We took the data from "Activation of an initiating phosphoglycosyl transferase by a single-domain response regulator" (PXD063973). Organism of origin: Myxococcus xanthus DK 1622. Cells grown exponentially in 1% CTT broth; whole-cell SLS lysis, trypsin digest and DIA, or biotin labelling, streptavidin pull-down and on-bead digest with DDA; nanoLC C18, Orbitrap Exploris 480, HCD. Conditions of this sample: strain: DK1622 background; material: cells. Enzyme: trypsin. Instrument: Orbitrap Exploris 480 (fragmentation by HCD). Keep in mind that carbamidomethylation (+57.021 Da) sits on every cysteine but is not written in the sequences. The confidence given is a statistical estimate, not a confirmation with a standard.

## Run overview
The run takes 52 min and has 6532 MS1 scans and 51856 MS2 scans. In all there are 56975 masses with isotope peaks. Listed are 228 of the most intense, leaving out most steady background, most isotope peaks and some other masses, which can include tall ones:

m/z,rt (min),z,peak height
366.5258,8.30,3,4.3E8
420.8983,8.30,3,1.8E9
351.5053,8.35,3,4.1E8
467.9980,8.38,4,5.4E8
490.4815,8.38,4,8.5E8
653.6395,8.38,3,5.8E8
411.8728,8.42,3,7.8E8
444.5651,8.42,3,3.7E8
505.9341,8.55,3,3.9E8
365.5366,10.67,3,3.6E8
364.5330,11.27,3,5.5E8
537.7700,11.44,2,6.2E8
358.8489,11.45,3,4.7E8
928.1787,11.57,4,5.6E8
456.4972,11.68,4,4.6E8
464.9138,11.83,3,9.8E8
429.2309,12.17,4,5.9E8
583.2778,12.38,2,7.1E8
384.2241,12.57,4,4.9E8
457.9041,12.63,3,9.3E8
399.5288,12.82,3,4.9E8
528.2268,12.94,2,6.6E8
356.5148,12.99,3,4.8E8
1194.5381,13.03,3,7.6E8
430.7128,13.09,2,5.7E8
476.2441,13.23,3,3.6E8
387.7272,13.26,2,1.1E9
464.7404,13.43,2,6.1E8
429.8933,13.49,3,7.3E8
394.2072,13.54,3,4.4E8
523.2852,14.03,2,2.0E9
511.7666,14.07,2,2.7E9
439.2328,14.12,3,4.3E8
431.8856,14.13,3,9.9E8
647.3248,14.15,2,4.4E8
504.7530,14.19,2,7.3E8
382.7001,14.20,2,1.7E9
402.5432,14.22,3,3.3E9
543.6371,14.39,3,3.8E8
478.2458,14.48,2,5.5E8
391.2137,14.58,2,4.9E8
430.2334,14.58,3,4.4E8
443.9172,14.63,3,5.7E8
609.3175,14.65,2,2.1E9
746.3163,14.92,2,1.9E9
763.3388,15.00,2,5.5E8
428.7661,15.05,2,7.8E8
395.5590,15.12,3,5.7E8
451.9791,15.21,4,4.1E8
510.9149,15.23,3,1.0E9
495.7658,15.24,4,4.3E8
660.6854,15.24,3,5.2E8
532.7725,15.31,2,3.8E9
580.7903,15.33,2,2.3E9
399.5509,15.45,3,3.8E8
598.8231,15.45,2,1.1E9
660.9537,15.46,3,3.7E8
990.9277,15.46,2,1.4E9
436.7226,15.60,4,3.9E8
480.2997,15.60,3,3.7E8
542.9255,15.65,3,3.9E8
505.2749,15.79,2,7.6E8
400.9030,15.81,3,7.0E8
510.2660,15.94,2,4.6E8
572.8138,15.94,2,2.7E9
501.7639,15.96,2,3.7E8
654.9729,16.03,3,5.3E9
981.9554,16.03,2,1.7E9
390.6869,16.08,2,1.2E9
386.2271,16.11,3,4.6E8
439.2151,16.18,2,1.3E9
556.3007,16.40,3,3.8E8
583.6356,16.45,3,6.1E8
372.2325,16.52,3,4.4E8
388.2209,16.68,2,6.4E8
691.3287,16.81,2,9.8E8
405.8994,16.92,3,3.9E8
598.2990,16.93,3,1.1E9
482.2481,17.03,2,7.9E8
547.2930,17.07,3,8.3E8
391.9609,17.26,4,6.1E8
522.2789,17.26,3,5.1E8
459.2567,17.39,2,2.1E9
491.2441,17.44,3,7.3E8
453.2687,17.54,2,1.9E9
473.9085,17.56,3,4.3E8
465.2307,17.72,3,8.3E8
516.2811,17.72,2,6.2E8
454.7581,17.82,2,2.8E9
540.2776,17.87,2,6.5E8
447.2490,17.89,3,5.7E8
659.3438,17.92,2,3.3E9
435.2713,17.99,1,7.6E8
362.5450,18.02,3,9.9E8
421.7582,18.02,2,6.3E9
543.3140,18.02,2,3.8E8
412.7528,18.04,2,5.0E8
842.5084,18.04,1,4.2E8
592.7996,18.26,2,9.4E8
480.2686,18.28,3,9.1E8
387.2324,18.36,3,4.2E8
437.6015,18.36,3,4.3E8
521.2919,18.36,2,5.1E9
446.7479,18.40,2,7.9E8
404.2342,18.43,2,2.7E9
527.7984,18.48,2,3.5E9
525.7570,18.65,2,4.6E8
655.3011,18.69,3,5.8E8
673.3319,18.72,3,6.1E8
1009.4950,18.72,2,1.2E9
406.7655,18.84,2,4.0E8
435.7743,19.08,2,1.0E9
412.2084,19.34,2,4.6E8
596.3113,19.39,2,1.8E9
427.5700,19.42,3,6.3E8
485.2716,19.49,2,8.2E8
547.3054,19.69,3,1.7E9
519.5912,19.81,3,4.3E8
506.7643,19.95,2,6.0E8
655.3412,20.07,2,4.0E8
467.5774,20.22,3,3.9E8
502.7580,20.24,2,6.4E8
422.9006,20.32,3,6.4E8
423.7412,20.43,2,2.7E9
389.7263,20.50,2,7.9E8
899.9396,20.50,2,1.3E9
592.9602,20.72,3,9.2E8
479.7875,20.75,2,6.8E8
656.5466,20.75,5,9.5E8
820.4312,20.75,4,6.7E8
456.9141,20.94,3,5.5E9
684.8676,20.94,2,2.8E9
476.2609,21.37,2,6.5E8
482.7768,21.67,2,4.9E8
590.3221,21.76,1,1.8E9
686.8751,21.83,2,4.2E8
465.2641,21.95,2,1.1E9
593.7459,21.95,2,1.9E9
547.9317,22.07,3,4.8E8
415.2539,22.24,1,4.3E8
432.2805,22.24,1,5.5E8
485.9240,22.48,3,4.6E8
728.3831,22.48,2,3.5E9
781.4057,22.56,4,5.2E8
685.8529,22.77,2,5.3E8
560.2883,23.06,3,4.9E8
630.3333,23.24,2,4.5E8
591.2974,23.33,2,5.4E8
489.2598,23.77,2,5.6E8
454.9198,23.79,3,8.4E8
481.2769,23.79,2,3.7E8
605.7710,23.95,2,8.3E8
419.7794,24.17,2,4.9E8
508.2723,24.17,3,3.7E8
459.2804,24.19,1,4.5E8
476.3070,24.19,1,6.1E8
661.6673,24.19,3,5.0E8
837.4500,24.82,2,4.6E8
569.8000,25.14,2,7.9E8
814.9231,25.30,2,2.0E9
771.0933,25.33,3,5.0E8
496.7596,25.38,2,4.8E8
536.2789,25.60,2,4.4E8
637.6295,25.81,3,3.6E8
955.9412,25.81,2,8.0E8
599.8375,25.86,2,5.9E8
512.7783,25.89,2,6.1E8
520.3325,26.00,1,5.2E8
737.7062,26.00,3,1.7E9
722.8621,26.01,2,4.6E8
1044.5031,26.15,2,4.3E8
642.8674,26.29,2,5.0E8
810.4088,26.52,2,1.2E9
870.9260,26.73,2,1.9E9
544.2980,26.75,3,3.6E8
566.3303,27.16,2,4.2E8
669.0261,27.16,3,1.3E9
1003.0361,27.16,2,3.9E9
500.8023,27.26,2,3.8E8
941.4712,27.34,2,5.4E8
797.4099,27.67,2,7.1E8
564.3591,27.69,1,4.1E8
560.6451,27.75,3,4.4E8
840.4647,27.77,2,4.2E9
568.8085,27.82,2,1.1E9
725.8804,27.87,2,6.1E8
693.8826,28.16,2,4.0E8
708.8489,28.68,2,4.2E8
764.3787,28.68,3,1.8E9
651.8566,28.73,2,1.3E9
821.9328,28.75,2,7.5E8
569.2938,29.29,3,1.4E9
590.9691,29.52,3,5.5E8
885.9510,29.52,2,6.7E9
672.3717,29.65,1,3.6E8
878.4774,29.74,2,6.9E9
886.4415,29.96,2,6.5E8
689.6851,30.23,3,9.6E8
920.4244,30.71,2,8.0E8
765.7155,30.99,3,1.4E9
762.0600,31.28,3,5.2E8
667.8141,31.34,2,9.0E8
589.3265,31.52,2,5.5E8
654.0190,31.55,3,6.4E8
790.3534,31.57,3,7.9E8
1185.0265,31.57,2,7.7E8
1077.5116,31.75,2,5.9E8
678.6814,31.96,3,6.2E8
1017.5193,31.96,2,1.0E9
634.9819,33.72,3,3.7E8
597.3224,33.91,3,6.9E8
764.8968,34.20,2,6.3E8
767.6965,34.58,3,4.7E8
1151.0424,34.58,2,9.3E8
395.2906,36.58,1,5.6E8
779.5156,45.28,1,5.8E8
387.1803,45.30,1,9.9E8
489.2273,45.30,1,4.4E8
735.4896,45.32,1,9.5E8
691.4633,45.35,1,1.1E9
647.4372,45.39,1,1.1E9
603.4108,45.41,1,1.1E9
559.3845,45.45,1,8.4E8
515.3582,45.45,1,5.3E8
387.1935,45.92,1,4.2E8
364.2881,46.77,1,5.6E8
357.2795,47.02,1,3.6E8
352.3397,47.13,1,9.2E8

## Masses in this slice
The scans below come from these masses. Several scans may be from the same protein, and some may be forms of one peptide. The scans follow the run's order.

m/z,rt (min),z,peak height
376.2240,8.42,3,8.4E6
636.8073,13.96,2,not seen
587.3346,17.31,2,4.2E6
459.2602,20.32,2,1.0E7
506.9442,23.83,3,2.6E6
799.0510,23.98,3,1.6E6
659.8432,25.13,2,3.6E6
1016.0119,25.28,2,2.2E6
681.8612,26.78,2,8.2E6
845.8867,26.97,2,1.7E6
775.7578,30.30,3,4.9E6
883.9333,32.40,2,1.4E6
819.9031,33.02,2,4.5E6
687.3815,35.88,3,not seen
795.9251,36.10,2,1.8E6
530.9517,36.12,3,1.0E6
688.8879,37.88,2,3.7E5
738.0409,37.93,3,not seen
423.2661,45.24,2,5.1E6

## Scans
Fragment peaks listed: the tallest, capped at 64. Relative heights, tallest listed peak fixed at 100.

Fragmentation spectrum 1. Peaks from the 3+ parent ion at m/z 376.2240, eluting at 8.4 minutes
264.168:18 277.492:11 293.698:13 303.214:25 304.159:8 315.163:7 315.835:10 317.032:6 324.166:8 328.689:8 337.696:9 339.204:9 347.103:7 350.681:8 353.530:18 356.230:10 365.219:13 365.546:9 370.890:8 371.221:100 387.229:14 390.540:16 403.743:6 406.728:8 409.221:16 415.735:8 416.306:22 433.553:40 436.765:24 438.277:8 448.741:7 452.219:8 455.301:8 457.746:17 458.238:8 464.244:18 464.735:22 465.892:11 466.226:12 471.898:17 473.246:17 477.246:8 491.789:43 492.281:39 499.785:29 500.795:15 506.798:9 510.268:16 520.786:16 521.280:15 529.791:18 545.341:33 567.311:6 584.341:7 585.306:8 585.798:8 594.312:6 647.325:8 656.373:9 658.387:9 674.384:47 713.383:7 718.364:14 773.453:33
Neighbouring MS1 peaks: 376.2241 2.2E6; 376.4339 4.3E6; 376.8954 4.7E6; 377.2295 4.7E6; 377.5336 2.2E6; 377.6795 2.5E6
Peak annotations:
m/z 658.387: y6
m/z 499.785: y9^2 +PDK
Candidate: KPDKLEAVAR - 60%

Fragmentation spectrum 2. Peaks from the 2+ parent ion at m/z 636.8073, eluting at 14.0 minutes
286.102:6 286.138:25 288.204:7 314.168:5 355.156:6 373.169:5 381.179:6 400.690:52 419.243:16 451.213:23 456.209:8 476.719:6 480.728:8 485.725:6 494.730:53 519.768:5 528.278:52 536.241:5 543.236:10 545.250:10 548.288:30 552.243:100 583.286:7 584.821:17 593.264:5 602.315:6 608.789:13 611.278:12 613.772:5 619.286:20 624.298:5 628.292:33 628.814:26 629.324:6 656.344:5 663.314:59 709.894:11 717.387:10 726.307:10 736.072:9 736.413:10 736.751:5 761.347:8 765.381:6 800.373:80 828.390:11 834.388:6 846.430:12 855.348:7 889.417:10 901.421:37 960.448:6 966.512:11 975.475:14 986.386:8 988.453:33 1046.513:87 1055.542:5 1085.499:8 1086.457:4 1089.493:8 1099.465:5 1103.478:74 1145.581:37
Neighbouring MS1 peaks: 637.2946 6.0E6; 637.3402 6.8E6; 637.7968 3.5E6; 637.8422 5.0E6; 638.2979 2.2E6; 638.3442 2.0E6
Peak annotations:
m/z 602.315: y5
m/z 765.381: y6 +Y
m/z 846.430: y7-18
m/z 628.292: p-17^2
Candidate: YSTGVYPETQK - 50%

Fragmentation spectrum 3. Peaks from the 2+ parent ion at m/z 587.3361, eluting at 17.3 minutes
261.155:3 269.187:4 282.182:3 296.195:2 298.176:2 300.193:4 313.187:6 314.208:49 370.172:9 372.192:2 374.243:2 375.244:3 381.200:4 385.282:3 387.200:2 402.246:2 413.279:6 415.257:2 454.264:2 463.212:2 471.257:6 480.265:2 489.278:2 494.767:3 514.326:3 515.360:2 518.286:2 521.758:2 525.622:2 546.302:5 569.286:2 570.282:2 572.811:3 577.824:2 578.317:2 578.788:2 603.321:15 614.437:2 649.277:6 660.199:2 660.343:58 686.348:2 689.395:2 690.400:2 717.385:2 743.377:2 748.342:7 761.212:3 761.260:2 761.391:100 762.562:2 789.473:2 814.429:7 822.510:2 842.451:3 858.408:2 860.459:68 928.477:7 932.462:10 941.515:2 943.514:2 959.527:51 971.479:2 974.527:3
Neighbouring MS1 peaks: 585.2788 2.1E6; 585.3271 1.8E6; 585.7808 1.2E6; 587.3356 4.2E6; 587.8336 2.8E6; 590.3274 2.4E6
Peak annotations:
m/z 402.246: y4
m/z 489.278: y5 +S
m/z 546.302: y6 +G
m/z 603.321: y7 +G
m/z 660.343: y8 +G
m/z 761.391: y9 +T
m/z 381.200: y9^2
m/z 860.459: y10 +V
m/z 959.527: y11 +V
m/z 480.265: y11^2
m/z 314.208: b3 +TIV
m/z 413.279: b4 +V
m/z 514.326: b5 +T
m/z 743.377: y9-18
m/z 372.192: y9-18^2
m/z 842.451: y10-18
m/z 941.515: y11-18
m/z 471.257: y11-18^2
m/z 296.195: b3-18
m/z 385.282: a4
m/z 282.182: internal VVT-18
m/z 300.193: internal VVT
Candidate: TIVVTGGGSGIGR - 90%

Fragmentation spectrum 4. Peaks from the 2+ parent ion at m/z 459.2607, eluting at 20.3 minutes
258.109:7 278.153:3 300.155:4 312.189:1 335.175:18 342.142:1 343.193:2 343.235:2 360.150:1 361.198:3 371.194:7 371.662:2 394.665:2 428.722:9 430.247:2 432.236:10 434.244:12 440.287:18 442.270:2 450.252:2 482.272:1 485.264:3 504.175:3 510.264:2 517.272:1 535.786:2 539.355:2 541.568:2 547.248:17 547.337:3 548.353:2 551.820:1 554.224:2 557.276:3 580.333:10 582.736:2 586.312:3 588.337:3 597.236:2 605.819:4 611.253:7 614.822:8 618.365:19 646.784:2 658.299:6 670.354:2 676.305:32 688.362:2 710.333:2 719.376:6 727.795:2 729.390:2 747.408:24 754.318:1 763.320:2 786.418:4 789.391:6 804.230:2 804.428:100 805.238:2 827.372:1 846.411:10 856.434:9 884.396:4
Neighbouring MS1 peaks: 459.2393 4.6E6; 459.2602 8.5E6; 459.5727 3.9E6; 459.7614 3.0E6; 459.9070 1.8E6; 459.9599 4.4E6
Peak annotations:
m/z 278.153: y2 +MK
m/z 335.175: y3 +G
m/z 434.244: y4 +V
m/z 618.365: y6 +AL
m/z 747.408: y7 +E
m/z 804.428: y8 +G
m/z 300.155: b3 +IGE
m/z 371.194: b4 +A
m/z 729.390: y7-18
m/z 786.418: y8-18
m/z 450.252: p-18^2
m/z 258.109: internal GEA
Candidate: IGEALVGMK - 99%

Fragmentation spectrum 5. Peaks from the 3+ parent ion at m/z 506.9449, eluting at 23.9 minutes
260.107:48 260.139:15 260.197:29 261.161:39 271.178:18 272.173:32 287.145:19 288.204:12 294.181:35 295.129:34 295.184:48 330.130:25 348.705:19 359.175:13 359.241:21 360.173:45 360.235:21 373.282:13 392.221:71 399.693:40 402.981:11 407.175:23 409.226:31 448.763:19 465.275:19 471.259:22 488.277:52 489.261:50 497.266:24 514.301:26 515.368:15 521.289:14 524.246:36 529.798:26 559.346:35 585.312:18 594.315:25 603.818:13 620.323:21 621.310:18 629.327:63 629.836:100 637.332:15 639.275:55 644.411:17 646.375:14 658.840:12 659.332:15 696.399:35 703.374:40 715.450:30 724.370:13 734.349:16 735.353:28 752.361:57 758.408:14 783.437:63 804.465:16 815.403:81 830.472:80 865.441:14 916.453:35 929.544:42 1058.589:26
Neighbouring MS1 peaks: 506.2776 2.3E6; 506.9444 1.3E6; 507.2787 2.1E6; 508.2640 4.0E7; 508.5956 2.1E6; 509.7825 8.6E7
Peak annotations:
m/z 515.368: y4
m/z 644.411: y5 +E
m/z 715.450: y6 +A
m/z 830.472: y7 +D
m/z 929.544: y8 +V
m/z 465.275: y8^2
m/z 1058.589: y9 +E
m/z 529.798: y9^2
m/z 594.315: y10^2 +E
m/z 629.836: y11^2 +A
m/z 703.374: y12^2 +F
m/z 261.161: b2 +IF
m/z 521.289: y9-17^2
m/z 585.312: y10-18^2
m/z 330.130: internal AEE
Candidate: IFAEEVDAELVKR - 99%

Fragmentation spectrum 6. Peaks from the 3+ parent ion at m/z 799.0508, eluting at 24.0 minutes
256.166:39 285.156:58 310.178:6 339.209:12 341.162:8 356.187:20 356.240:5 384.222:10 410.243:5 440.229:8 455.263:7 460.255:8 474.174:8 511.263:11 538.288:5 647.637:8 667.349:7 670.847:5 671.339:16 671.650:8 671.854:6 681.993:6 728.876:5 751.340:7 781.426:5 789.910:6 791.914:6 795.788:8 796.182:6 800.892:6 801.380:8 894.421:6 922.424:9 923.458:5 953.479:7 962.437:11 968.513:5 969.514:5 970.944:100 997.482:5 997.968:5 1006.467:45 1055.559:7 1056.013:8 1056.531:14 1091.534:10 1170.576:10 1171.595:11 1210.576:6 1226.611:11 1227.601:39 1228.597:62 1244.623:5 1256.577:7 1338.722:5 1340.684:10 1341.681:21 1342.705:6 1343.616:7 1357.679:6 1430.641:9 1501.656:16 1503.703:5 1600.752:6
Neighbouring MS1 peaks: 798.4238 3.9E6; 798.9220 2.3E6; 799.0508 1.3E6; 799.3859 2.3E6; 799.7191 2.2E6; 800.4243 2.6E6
Peak annotations:
m/z 460.255: y4
m/z 953.479: y8
m/z 1256.577: y11 +GMD
m/z 1343.616: y12 +S
m/z 1430.641: y13 +S
m/z 1501.656: y14 +A
m/z 751.340: y14^2
m/z 1600.752: y15 +V
m/z 922.424: y17^2 +GW
m/z 970.944: y18^2 +P
m/z 1006.467: y19^2 +A
m/z 1056.013: y20^2 +V
m/z 1091.534: y21^2 +A
m/z 285.156: b3 +VNA
m/z 384.222: b4 +V
m/z 455.263: b5 +A
m/z 962.437: y18-17^2
m/z 997.482: y19-18^2
m/z 997.968: y19-17^2
m/z 341.162: internal PGW
Candidate: VNAVAPGWVASSGMDSYKDEGVR - 99%

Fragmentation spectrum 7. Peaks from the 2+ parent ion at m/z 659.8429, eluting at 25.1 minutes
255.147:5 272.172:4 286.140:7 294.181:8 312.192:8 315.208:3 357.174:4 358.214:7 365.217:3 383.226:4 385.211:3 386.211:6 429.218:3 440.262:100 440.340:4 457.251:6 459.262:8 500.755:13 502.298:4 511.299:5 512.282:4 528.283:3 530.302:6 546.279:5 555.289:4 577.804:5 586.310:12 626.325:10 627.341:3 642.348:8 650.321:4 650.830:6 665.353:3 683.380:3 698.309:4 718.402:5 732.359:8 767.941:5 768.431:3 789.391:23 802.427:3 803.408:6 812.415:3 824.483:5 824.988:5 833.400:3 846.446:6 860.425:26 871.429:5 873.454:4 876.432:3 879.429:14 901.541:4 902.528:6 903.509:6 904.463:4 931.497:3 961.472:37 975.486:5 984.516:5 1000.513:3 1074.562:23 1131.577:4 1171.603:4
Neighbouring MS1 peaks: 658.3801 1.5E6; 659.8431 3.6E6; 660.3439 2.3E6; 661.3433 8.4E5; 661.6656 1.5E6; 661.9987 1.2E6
Peak annotations:
m/z 272.172: y2 +PR
m/z 440.262: y4 +PA
m/z 555.289: y5 +D
m/z 626.325: y6 +A
m/z 789.391: y7 +Y
m/z 860.425: y8 +A
m/z 961.472: y9 +T
m/z 1074.562: y10 +L
m/z 1171.603: y11 +P
m/z 586.310: y11^2
m/z 358.214: b3 +FPL
m/z 459.262: b4 +T
m/z 530.302: b5 +A
m/z 879.429: b8 +YAD
m/z 255.147: y2-17
m/z 577.804: y11-17^2
m/z 512.282: b5-18
m/z 650.830: p-18^2
m/z 294.181: internal PLT-18
m/z 312.192: internal PLT
Candidate: FPLTAYADPAPR - 99%

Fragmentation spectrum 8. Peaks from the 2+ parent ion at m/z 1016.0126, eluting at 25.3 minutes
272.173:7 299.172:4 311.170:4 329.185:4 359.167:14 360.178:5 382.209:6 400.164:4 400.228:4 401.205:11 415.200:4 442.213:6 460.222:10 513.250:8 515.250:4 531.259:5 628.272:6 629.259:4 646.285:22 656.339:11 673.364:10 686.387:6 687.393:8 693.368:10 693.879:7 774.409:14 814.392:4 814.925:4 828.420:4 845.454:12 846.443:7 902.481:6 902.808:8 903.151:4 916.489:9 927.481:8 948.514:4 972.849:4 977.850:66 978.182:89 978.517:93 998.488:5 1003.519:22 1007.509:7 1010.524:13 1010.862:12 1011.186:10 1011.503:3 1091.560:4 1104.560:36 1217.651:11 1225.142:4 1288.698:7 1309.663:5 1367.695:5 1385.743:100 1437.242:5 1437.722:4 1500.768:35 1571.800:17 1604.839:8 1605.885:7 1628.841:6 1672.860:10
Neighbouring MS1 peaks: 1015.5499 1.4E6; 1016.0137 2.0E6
Peak annotations:
m/z 272.173: y2 +PR
m/z 673.364: y7
m/z 774.409: y8 +T
m/z 845.454: y9 +A
m/z 916.489: y10 +A
m/z 1003.519: y11 +S
m/z 1104.560: y12 +T
m/z 1217.651: y13 +L
m/z 1288.698: y14 +A
m/z 1385.743: y15 +P
m/z 693.368: y15^2
m/z 1500.768: y16 +D
m/z 1571.800: y17 +A
m/z 1672.860: y18 +T
m/z 460.222: b4
m/z 531.259: b5 +A
m/z 646.285: b6 +D
m/z 814.392: b8 +PA
m/z 656.339: y7-17
m/z 828.420: y9-17
m/z 442.213: b4-18
m/z 513.250: b5-18
m/z 628.272: b6-18
m/z 629.259: b6-17
m/z 1007.509: p-17^2
m/z 311.170: internal NLT-18
m/z 329.185: internal NLT
m/z 401.205: internal LTAD
Candidate: MNLTADPALTSAATGGTVSPR - 99%

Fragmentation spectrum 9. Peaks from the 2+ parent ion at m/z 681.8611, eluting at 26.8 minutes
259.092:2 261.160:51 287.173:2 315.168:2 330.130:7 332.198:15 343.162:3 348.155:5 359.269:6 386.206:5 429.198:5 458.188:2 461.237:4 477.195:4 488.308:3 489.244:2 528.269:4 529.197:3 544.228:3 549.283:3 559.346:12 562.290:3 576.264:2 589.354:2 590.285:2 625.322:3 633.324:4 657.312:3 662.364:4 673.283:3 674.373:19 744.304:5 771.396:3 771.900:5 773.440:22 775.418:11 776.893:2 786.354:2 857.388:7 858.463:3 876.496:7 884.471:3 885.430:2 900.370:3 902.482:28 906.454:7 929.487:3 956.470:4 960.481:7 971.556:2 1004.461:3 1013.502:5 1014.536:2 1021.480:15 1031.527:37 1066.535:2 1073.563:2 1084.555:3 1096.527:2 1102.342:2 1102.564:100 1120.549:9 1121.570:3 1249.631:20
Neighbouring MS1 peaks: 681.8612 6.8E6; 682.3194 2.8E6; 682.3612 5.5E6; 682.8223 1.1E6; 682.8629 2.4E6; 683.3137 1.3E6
Compared with scan 5, the neutral mass is about 156.11 Da lighter. Shared peaks include scan 5's b2. Shifted by that mass: that scan's y4 to 359.269 (y3 here), y5 to 488.308 (y4 here), y6 to 559.346 (y5 here), y7 to 674.373 (y6 here), y8 to 773.440 (y7 here).
Peak annotations:
m/z 359.269: y3 +LVK
m/z 488.308: y4 +E
m/z 559.346: y5 +A
m/z 674.373: y6 +D
m/z 773.440: y7 +V
m/z 902.482: y8 +E
m/z 1031.527: y9 +E
m/z 1102.564: y10 +A
m/z 1249.631: y11 +F
m/z 625.322: y11^2
m/z 261.160: b2 +IF
m/z 332.198: b3 +A
m/z 461.237: b4 +E
m/z 590.285: b5 +E
m/z 1004.461: b9
m/z 884.471: y8-18
m/z 1084.555: y10-18
m/z 562.290: a5
m/z 259.092: internal EE
m/z 330.130: internal AEE
m/z 348.155: internal FAE
m/z 429.198: internal AEEV
m/z 477.195: internal FAEE
Candidate: IFAEEVDAELVK - 99%

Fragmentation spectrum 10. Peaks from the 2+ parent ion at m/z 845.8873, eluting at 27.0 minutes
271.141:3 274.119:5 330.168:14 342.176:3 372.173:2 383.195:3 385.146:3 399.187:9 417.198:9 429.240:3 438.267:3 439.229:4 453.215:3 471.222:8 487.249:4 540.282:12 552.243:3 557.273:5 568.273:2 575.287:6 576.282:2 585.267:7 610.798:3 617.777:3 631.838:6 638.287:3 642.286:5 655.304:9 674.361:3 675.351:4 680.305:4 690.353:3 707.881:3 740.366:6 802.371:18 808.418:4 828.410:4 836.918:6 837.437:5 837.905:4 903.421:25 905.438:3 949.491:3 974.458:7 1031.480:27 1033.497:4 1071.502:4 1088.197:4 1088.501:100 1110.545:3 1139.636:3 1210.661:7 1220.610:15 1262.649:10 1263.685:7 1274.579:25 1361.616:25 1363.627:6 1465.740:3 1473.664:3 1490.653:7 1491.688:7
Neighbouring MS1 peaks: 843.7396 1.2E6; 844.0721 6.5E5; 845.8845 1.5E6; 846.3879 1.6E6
Peak annotations: no ion series assigned
Candidate: no peptide assigned

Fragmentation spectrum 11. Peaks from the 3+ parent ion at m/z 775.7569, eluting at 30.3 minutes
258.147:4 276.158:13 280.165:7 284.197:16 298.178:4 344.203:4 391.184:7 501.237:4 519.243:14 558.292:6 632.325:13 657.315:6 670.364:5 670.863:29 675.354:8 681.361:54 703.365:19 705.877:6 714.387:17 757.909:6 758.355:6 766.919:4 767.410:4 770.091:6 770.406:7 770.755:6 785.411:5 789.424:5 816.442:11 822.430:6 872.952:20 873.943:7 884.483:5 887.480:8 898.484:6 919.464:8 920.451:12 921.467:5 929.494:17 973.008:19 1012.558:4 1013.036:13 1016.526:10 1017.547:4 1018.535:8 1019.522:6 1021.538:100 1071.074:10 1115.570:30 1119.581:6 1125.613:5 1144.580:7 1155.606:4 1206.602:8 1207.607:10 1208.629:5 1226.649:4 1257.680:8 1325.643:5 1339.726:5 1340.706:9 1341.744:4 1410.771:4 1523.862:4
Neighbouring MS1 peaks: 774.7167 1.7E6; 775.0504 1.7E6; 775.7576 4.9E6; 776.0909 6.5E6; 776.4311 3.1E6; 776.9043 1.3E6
Peak annotations:
m/z 276.158: y2 +EK
m/z 391.184: y3 +D
m/z 519.243: y4 +Q
m/z 632.325: y5 +I
m/z 703.365: y6 +A
m/z 816.442: y7 +L
m/z 887.480: y8 +A
m/z 1016.526: y9 +E
m/z 1144.580: y10 +Q
m/z 1257.680: y11 +L
m/z 757.909: y13^2 +EK
m/z 822.430: y14^2 +E
m/z 872.952: y15^2 +T
m/z 929.494: y16^2 +L
m/z 973.008: y17^2 +S
m/z 1021.538: y18^2 +P
m/z 681.361: y18^3
m/z 1071.074: y19^2 +V
m/z 714.387: y19^3
m/z 284.197: b3 +AIV
m/z 258.147: y2-18
m/z 501.237: y4-18
m/z 1013.036: y18-17^2
m/z 770.091: p-17^3
m/z 280.165: internal PSL-18
m/z 298.178: internal PSL
m/z 657.315: internal PSLTEE
Candidate: AIVPSLTEEKLQEALAIQDEK - 99%

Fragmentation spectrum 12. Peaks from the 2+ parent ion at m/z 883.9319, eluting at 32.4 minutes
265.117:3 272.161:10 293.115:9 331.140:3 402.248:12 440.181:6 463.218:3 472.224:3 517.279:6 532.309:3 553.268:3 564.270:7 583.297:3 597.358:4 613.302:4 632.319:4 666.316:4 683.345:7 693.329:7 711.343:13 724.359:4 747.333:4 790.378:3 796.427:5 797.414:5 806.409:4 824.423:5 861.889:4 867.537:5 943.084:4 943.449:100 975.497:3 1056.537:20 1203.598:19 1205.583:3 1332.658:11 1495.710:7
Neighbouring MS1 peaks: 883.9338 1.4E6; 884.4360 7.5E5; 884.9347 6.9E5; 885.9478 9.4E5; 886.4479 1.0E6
Peak annotations:
m/z 402.248: y3 +VRQ
m/z 517.279: y4 +D
m/z 747.333: y6 +DD
m/z 943.449: y8 +PV
m/z 472.224: y8^2
m/z 1056.537: y9 +L
m/z 1203.598: y10 +F
m/z 1332.658: y11 +E
m/z 1495.710: y12 +Y
m/z 272.161: b3 +TGI
m/z 564.270: b5 +YE
m/z 711.343: b6 +F
m/z 824.423: b7 +L
m/z 463.218: y8-18^2
m/z 693.329: b6-18
m/z 806.409: b7-18
m/z 683.345: a6
m/z 796.427: a7
m/z 293.115: internal YE
m/z 440.181: internal YEF
m/z 553.268: internal IYEF
Candidate: TGIYEFLPVDDDVRQ - 99%

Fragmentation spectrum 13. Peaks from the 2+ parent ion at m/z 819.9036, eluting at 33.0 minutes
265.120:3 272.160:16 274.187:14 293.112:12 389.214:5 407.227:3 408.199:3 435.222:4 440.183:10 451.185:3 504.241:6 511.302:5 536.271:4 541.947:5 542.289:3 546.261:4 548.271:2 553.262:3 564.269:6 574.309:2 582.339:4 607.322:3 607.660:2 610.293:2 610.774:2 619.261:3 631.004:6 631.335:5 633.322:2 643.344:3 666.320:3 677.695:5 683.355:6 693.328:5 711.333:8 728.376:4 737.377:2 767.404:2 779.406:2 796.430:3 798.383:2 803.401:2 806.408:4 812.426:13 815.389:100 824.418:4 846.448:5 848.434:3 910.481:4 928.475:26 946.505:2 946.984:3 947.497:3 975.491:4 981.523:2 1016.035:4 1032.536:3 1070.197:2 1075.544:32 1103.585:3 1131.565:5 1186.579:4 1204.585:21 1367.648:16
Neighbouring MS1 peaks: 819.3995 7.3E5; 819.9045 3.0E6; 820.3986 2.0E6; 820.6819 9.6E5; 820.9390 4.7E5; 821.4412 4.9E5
Relative to scan 12, this peptide measures about 128.06 Da lighter. The peaks in common include that scan's b3, b5, b6 and b7. Moved by the same mass, divided by the ion's charge: that scan's y3 to 274.187 (y2 here), y4 to 389.214 (y3 here), y8 to 815.389 (y7 here), y8^2 to 408.199 (y7^2 here), y9 to 928.475 (y8 here).
Peak annotations:
m/z 274.187: y2 +VR
m/z 389.214: y3 +D
m/z 504.241: y4 +D
m/z 815.389: y7 +PVD
m/z 408.199: y7^2
m/z 928.475: y8 +L
m/z 1075.544: y9 +F
m/z 1204.585: y10 +E
m/z 1367.648: y11 +Y
m/z 272.160: b3 +TGI
m/z 435.222: b4 +Y
m/z 564.269: b5 +E
m/z 711.333: b6 +F
m/z 824.418: b7 +L
m/z 1186.579: y10-18
m/z 546.261: b5-18
m/z 693.328: b6-18
m/z 806.408: b7-18
m/z 407.227: a4
m/z 536.271: a5
m/z 265.120: internal YE-28
m/z 293.112: internal YE
m/z 440.183: internal YEF
m/z 553.262: internal IYEF
Candidate: TGIYEFLPVDDDVR - 99%
Likely interfering peptide: RGQGPETTIVHHAAPAPVAASVGVEYTAPAAPR, 4+, precursor 820.43. Ions: y5 511.302, y6 582.339, y8 846.448, y9 975.491

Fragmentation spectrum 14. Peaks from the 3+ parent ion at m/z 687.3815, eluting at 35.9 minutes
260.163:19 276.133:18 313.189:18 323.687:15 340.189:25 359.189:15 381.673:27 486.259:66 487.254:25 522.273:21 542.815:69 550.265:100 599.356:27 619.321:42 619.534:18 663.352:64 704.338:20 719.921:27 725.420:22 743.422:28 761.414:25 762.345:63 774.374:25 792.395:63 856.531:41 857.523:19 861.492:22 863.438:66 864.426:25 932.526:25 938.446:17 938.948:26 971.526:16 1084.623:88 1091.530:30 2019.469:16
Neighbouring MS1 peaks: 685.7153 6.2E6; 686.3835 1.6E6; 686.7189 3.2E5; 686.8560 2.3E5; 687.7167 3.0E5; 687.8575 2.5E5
Peak annotations:
m/z 550.265: y5
m/z 663.352: y6 +I
m/z 792.395: y7 +E
m/z 863.438: y8 +A
m/z 1091.530: y10 +DL
m/z 743.422: b7
m/z 1084.623: b10 +LLD
m/z 542.815: b10^2
m/z 599.356: b11^2 +L
m/z 774.374: y7-18
m/z 725.420: b7-18
Candidate: LLDKTATLLDLAEIGMSQK - 90%

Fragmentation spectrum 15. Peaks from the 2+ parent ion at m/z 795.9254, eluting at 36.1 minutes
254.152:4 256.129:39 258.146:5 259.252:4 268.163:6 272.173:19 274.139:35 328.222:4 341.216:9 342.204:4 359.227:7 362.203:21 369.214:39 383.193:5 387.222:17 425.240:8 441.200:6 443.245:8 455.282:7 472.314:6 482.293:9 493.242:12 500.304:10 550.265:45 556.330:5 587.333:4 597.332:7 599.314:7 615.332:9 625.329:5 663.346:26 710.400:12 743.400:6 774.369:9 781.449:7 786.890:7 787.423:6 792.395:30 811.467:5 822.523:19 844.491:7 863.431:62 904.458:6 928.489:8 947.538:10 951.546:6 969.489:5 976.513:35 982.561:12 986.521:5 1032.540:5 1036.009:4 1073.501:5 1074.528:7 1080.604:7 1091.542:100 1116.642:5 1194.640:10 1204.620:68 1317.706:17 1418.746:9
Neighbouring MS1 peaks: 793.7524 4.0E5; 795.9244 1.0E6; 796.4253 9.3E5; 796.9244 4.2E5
Against scan 14, this peptide measures about 469.29 Da lighter. Shared peaks include that scan's y5, y6, y7, y8 and y10. Moved by the same mass: that scan's b7 to 274.139 (b3 here), b10 to 615.332 (b6 here).
Peak annotations:
m/z 362.203: y3 +SQK
m/z 493.242: y4 +M
m/z 550.265: y5 +G
m/z 663.346: y6 +I
m/z 792.395: y7 +E
m/z 863.431: y8 +A
m/z 976.513: y9 +L
m/z 1091.542: y10 +D
m/z 1204.620: y11 +L
m/z 1317.706: y12 +L
m/z 1418.746: y13 +T
m/z 274.139: b3 +TAT
m/z 387.222: b4 +L
m/z 500.304: b5 +L
m/z 615.332: b6 +D
m/z 928.489: b9 +LAE
m/z 258.146: y2-17
m/z 774.369: y7-18
m/z 256.129: b3-18
m/z 369.214: b4-18
m/z 482.293: b5-18
m/z 597.332: b6-18
m/z 710.400: b7-18
m/z 781.449: b8-18
m/z 1080.604: b11-18
m/z 359.227: a4
m/z 472.314: a5
m/z 328.222: internal TLL
m/z 455.282: internal LLDL
Candidate: TATLLDLAEIGMSQK - 99%

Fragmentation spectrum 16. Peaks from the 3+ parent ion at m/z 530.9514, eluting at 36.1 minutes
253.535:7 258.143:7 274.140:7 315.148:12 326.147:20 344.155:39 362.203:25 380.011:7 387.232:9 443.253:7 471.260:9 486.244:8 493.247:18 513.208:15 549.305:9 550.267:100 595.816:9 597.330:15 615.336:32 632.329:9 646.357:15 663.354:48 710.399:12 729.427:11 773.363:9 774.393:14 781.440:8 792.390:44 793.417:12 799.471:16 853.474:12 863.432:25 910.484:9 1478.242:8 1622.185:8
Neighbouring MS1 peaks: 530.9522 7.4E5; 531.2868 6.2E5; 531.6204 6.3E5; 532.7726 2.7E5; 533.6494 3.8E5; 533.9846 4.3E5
The same neutral mass as scan 15, in a different charge state and at about the same time. Shared peaks include that scan's b3, b6, y3, y4, y5, y6, y7 and y8.
Peak annotations:
m/z 362.203: y3 +SQK
m/z 493.247: y4 +M
m/z 550.267: y5 +G
m/z 663.354: y6 +I
m/z 792.390: y7 +E
m/z 863.432: y8 +A
m/z 274.140: b3 +TAT
m/z 615.336: b6 +LLD
m/z 799.471: b8 +LA
m/z 258.143: y2-17
m/z 774.393: y7-18
m/z 597.330: b6-18
m/z 710.399: b7-18
m/z 781.440: b8-18
m/z 910.484: b9-18
m/z 443.253: internal TLLD
Candidate: TATLLDLAEIGMSQK - 99%

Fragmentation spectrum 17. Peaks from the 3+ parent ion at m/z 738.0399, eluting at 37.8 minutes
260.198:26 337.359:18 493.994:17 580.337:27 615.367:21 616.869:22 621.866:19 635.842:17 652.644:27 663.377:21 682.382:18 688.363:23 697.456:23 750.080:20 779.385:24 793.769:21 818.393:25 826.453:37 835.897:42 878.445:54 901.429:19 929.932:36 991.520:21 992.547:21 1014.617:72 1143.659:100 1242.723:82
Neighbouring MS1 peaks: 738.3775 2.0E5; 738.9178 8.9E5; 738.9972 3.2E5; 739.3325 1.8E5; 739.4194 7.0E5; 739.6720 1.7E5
Peak annotations: no ion series assigned
Candidate: none found

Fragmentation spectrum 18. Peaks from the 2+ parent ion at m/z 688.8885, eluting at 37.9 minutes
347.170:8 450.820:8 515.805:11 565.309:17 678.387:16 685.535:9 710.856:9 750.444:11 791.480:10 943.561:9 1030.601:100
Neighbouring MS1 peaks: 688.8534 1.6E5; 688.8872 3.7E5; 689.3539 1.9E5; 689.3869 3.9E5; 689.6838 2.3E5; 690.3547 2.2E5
Peak annotations:
m/z 565.309: y5
m/z 678.387: y6 +L
m/z 791.480: y7 +L
m/z 1030.601: y10 +PAA
m/z 515.805: y10^2
m/z 347.170: b3 +AFQ
Candidate: AFQPAALLAFATR - 90%

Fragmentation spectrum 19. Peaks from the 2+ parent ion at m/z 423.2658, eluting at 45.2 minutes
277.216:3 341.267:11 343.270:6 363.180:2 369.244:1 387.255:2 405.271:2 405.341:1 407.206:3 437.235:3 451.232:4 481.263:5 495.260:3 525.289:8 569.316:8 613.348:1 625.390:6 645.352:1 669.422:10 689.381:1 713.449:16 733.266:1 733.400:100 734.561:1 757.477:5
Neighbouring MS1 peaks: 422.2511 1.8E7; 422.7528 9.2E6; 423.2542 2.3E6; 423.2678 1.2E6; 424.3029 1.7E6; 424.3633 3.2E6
Peak annotations: no ion series assigned
Candidate: no reliable match

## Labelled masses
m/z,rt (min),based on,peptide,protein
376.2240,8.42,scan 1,KPDKLEAVAR (uncertain),"Peroxisomal trans-2-enoyl-CoA reductase (Q1DG62), if the peptide is right"
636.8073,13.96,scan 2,YSTGVYPETQK (only a guess),"Uncharacterized protein (Q1D109), if the peptide is right"
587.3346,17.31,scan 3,TIVVTGGGSGIGR,Peroxisomal trans-2-enoyl-CoA reductase (Q1DG62)
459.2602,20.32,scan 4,IGEALVGMK,gspE
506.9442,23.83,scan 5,IFAEEVDAELVKR,gspE
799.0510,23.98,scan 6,VNAVAPGWVASSGMDSYKDEGVR,Peroxisomal trans-2-enoyl-CoA reductase (Q1DG62)
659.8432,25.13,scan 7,FPLTAYADPAPR,Uncharacterized protein (Q1D109)
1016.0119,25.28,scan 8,MNLTADPALTSAATGGTVSPR,gspE
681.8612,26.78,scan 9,IFAEEVDAELVK,gspE
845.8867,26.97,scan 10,no label,-
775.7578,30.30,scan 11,AIVPSLTEEKLQEALAIQDEK,gspE
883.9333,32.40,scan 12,TGIYEFLPVDDDVRQ,gspE
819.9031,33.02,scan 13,TGIYEFLPVDDDVR,gspE
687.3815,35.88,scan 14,LLDKTATLLDLAEIGMSQK,gspE
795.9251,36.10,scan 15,TATLLDLAEIGMSQK,gspE
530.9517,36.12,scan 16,TATLLDLAEIGMSQK,gspE
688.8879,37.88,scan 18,AFQPAALLAFATR,Uncharacterized protein (Q1D109)
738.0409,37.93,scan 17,no label,-
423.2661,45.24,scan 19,no label,-

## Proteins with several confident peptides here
- Scans 3 and 6: 2 peptides of Peroxisomal trans-2-enoyl-CoA reductase (MXAN_0078, Q1DG62). These scans cover residues 16-28 and 187-209 of its 292 residues. Scan 1 may belong here too.
- Scans 4, 5, 8, 9, 11, 12, 13, 14, 15 and 16: 9 peptides of protein-secreting ATPase (gspE, Q1D9E1). These scans cover residues 1-21, 46-66, 70-78, 101-113, 320-338 and 542-556 of its 605 residues.
- Scans 7 and 18: 2 peptides of Uncharacterized protein (MXAN_5521, Q1D109). These scans cover residues 23-47 of its 220 residues. Scan 2 may belong here too.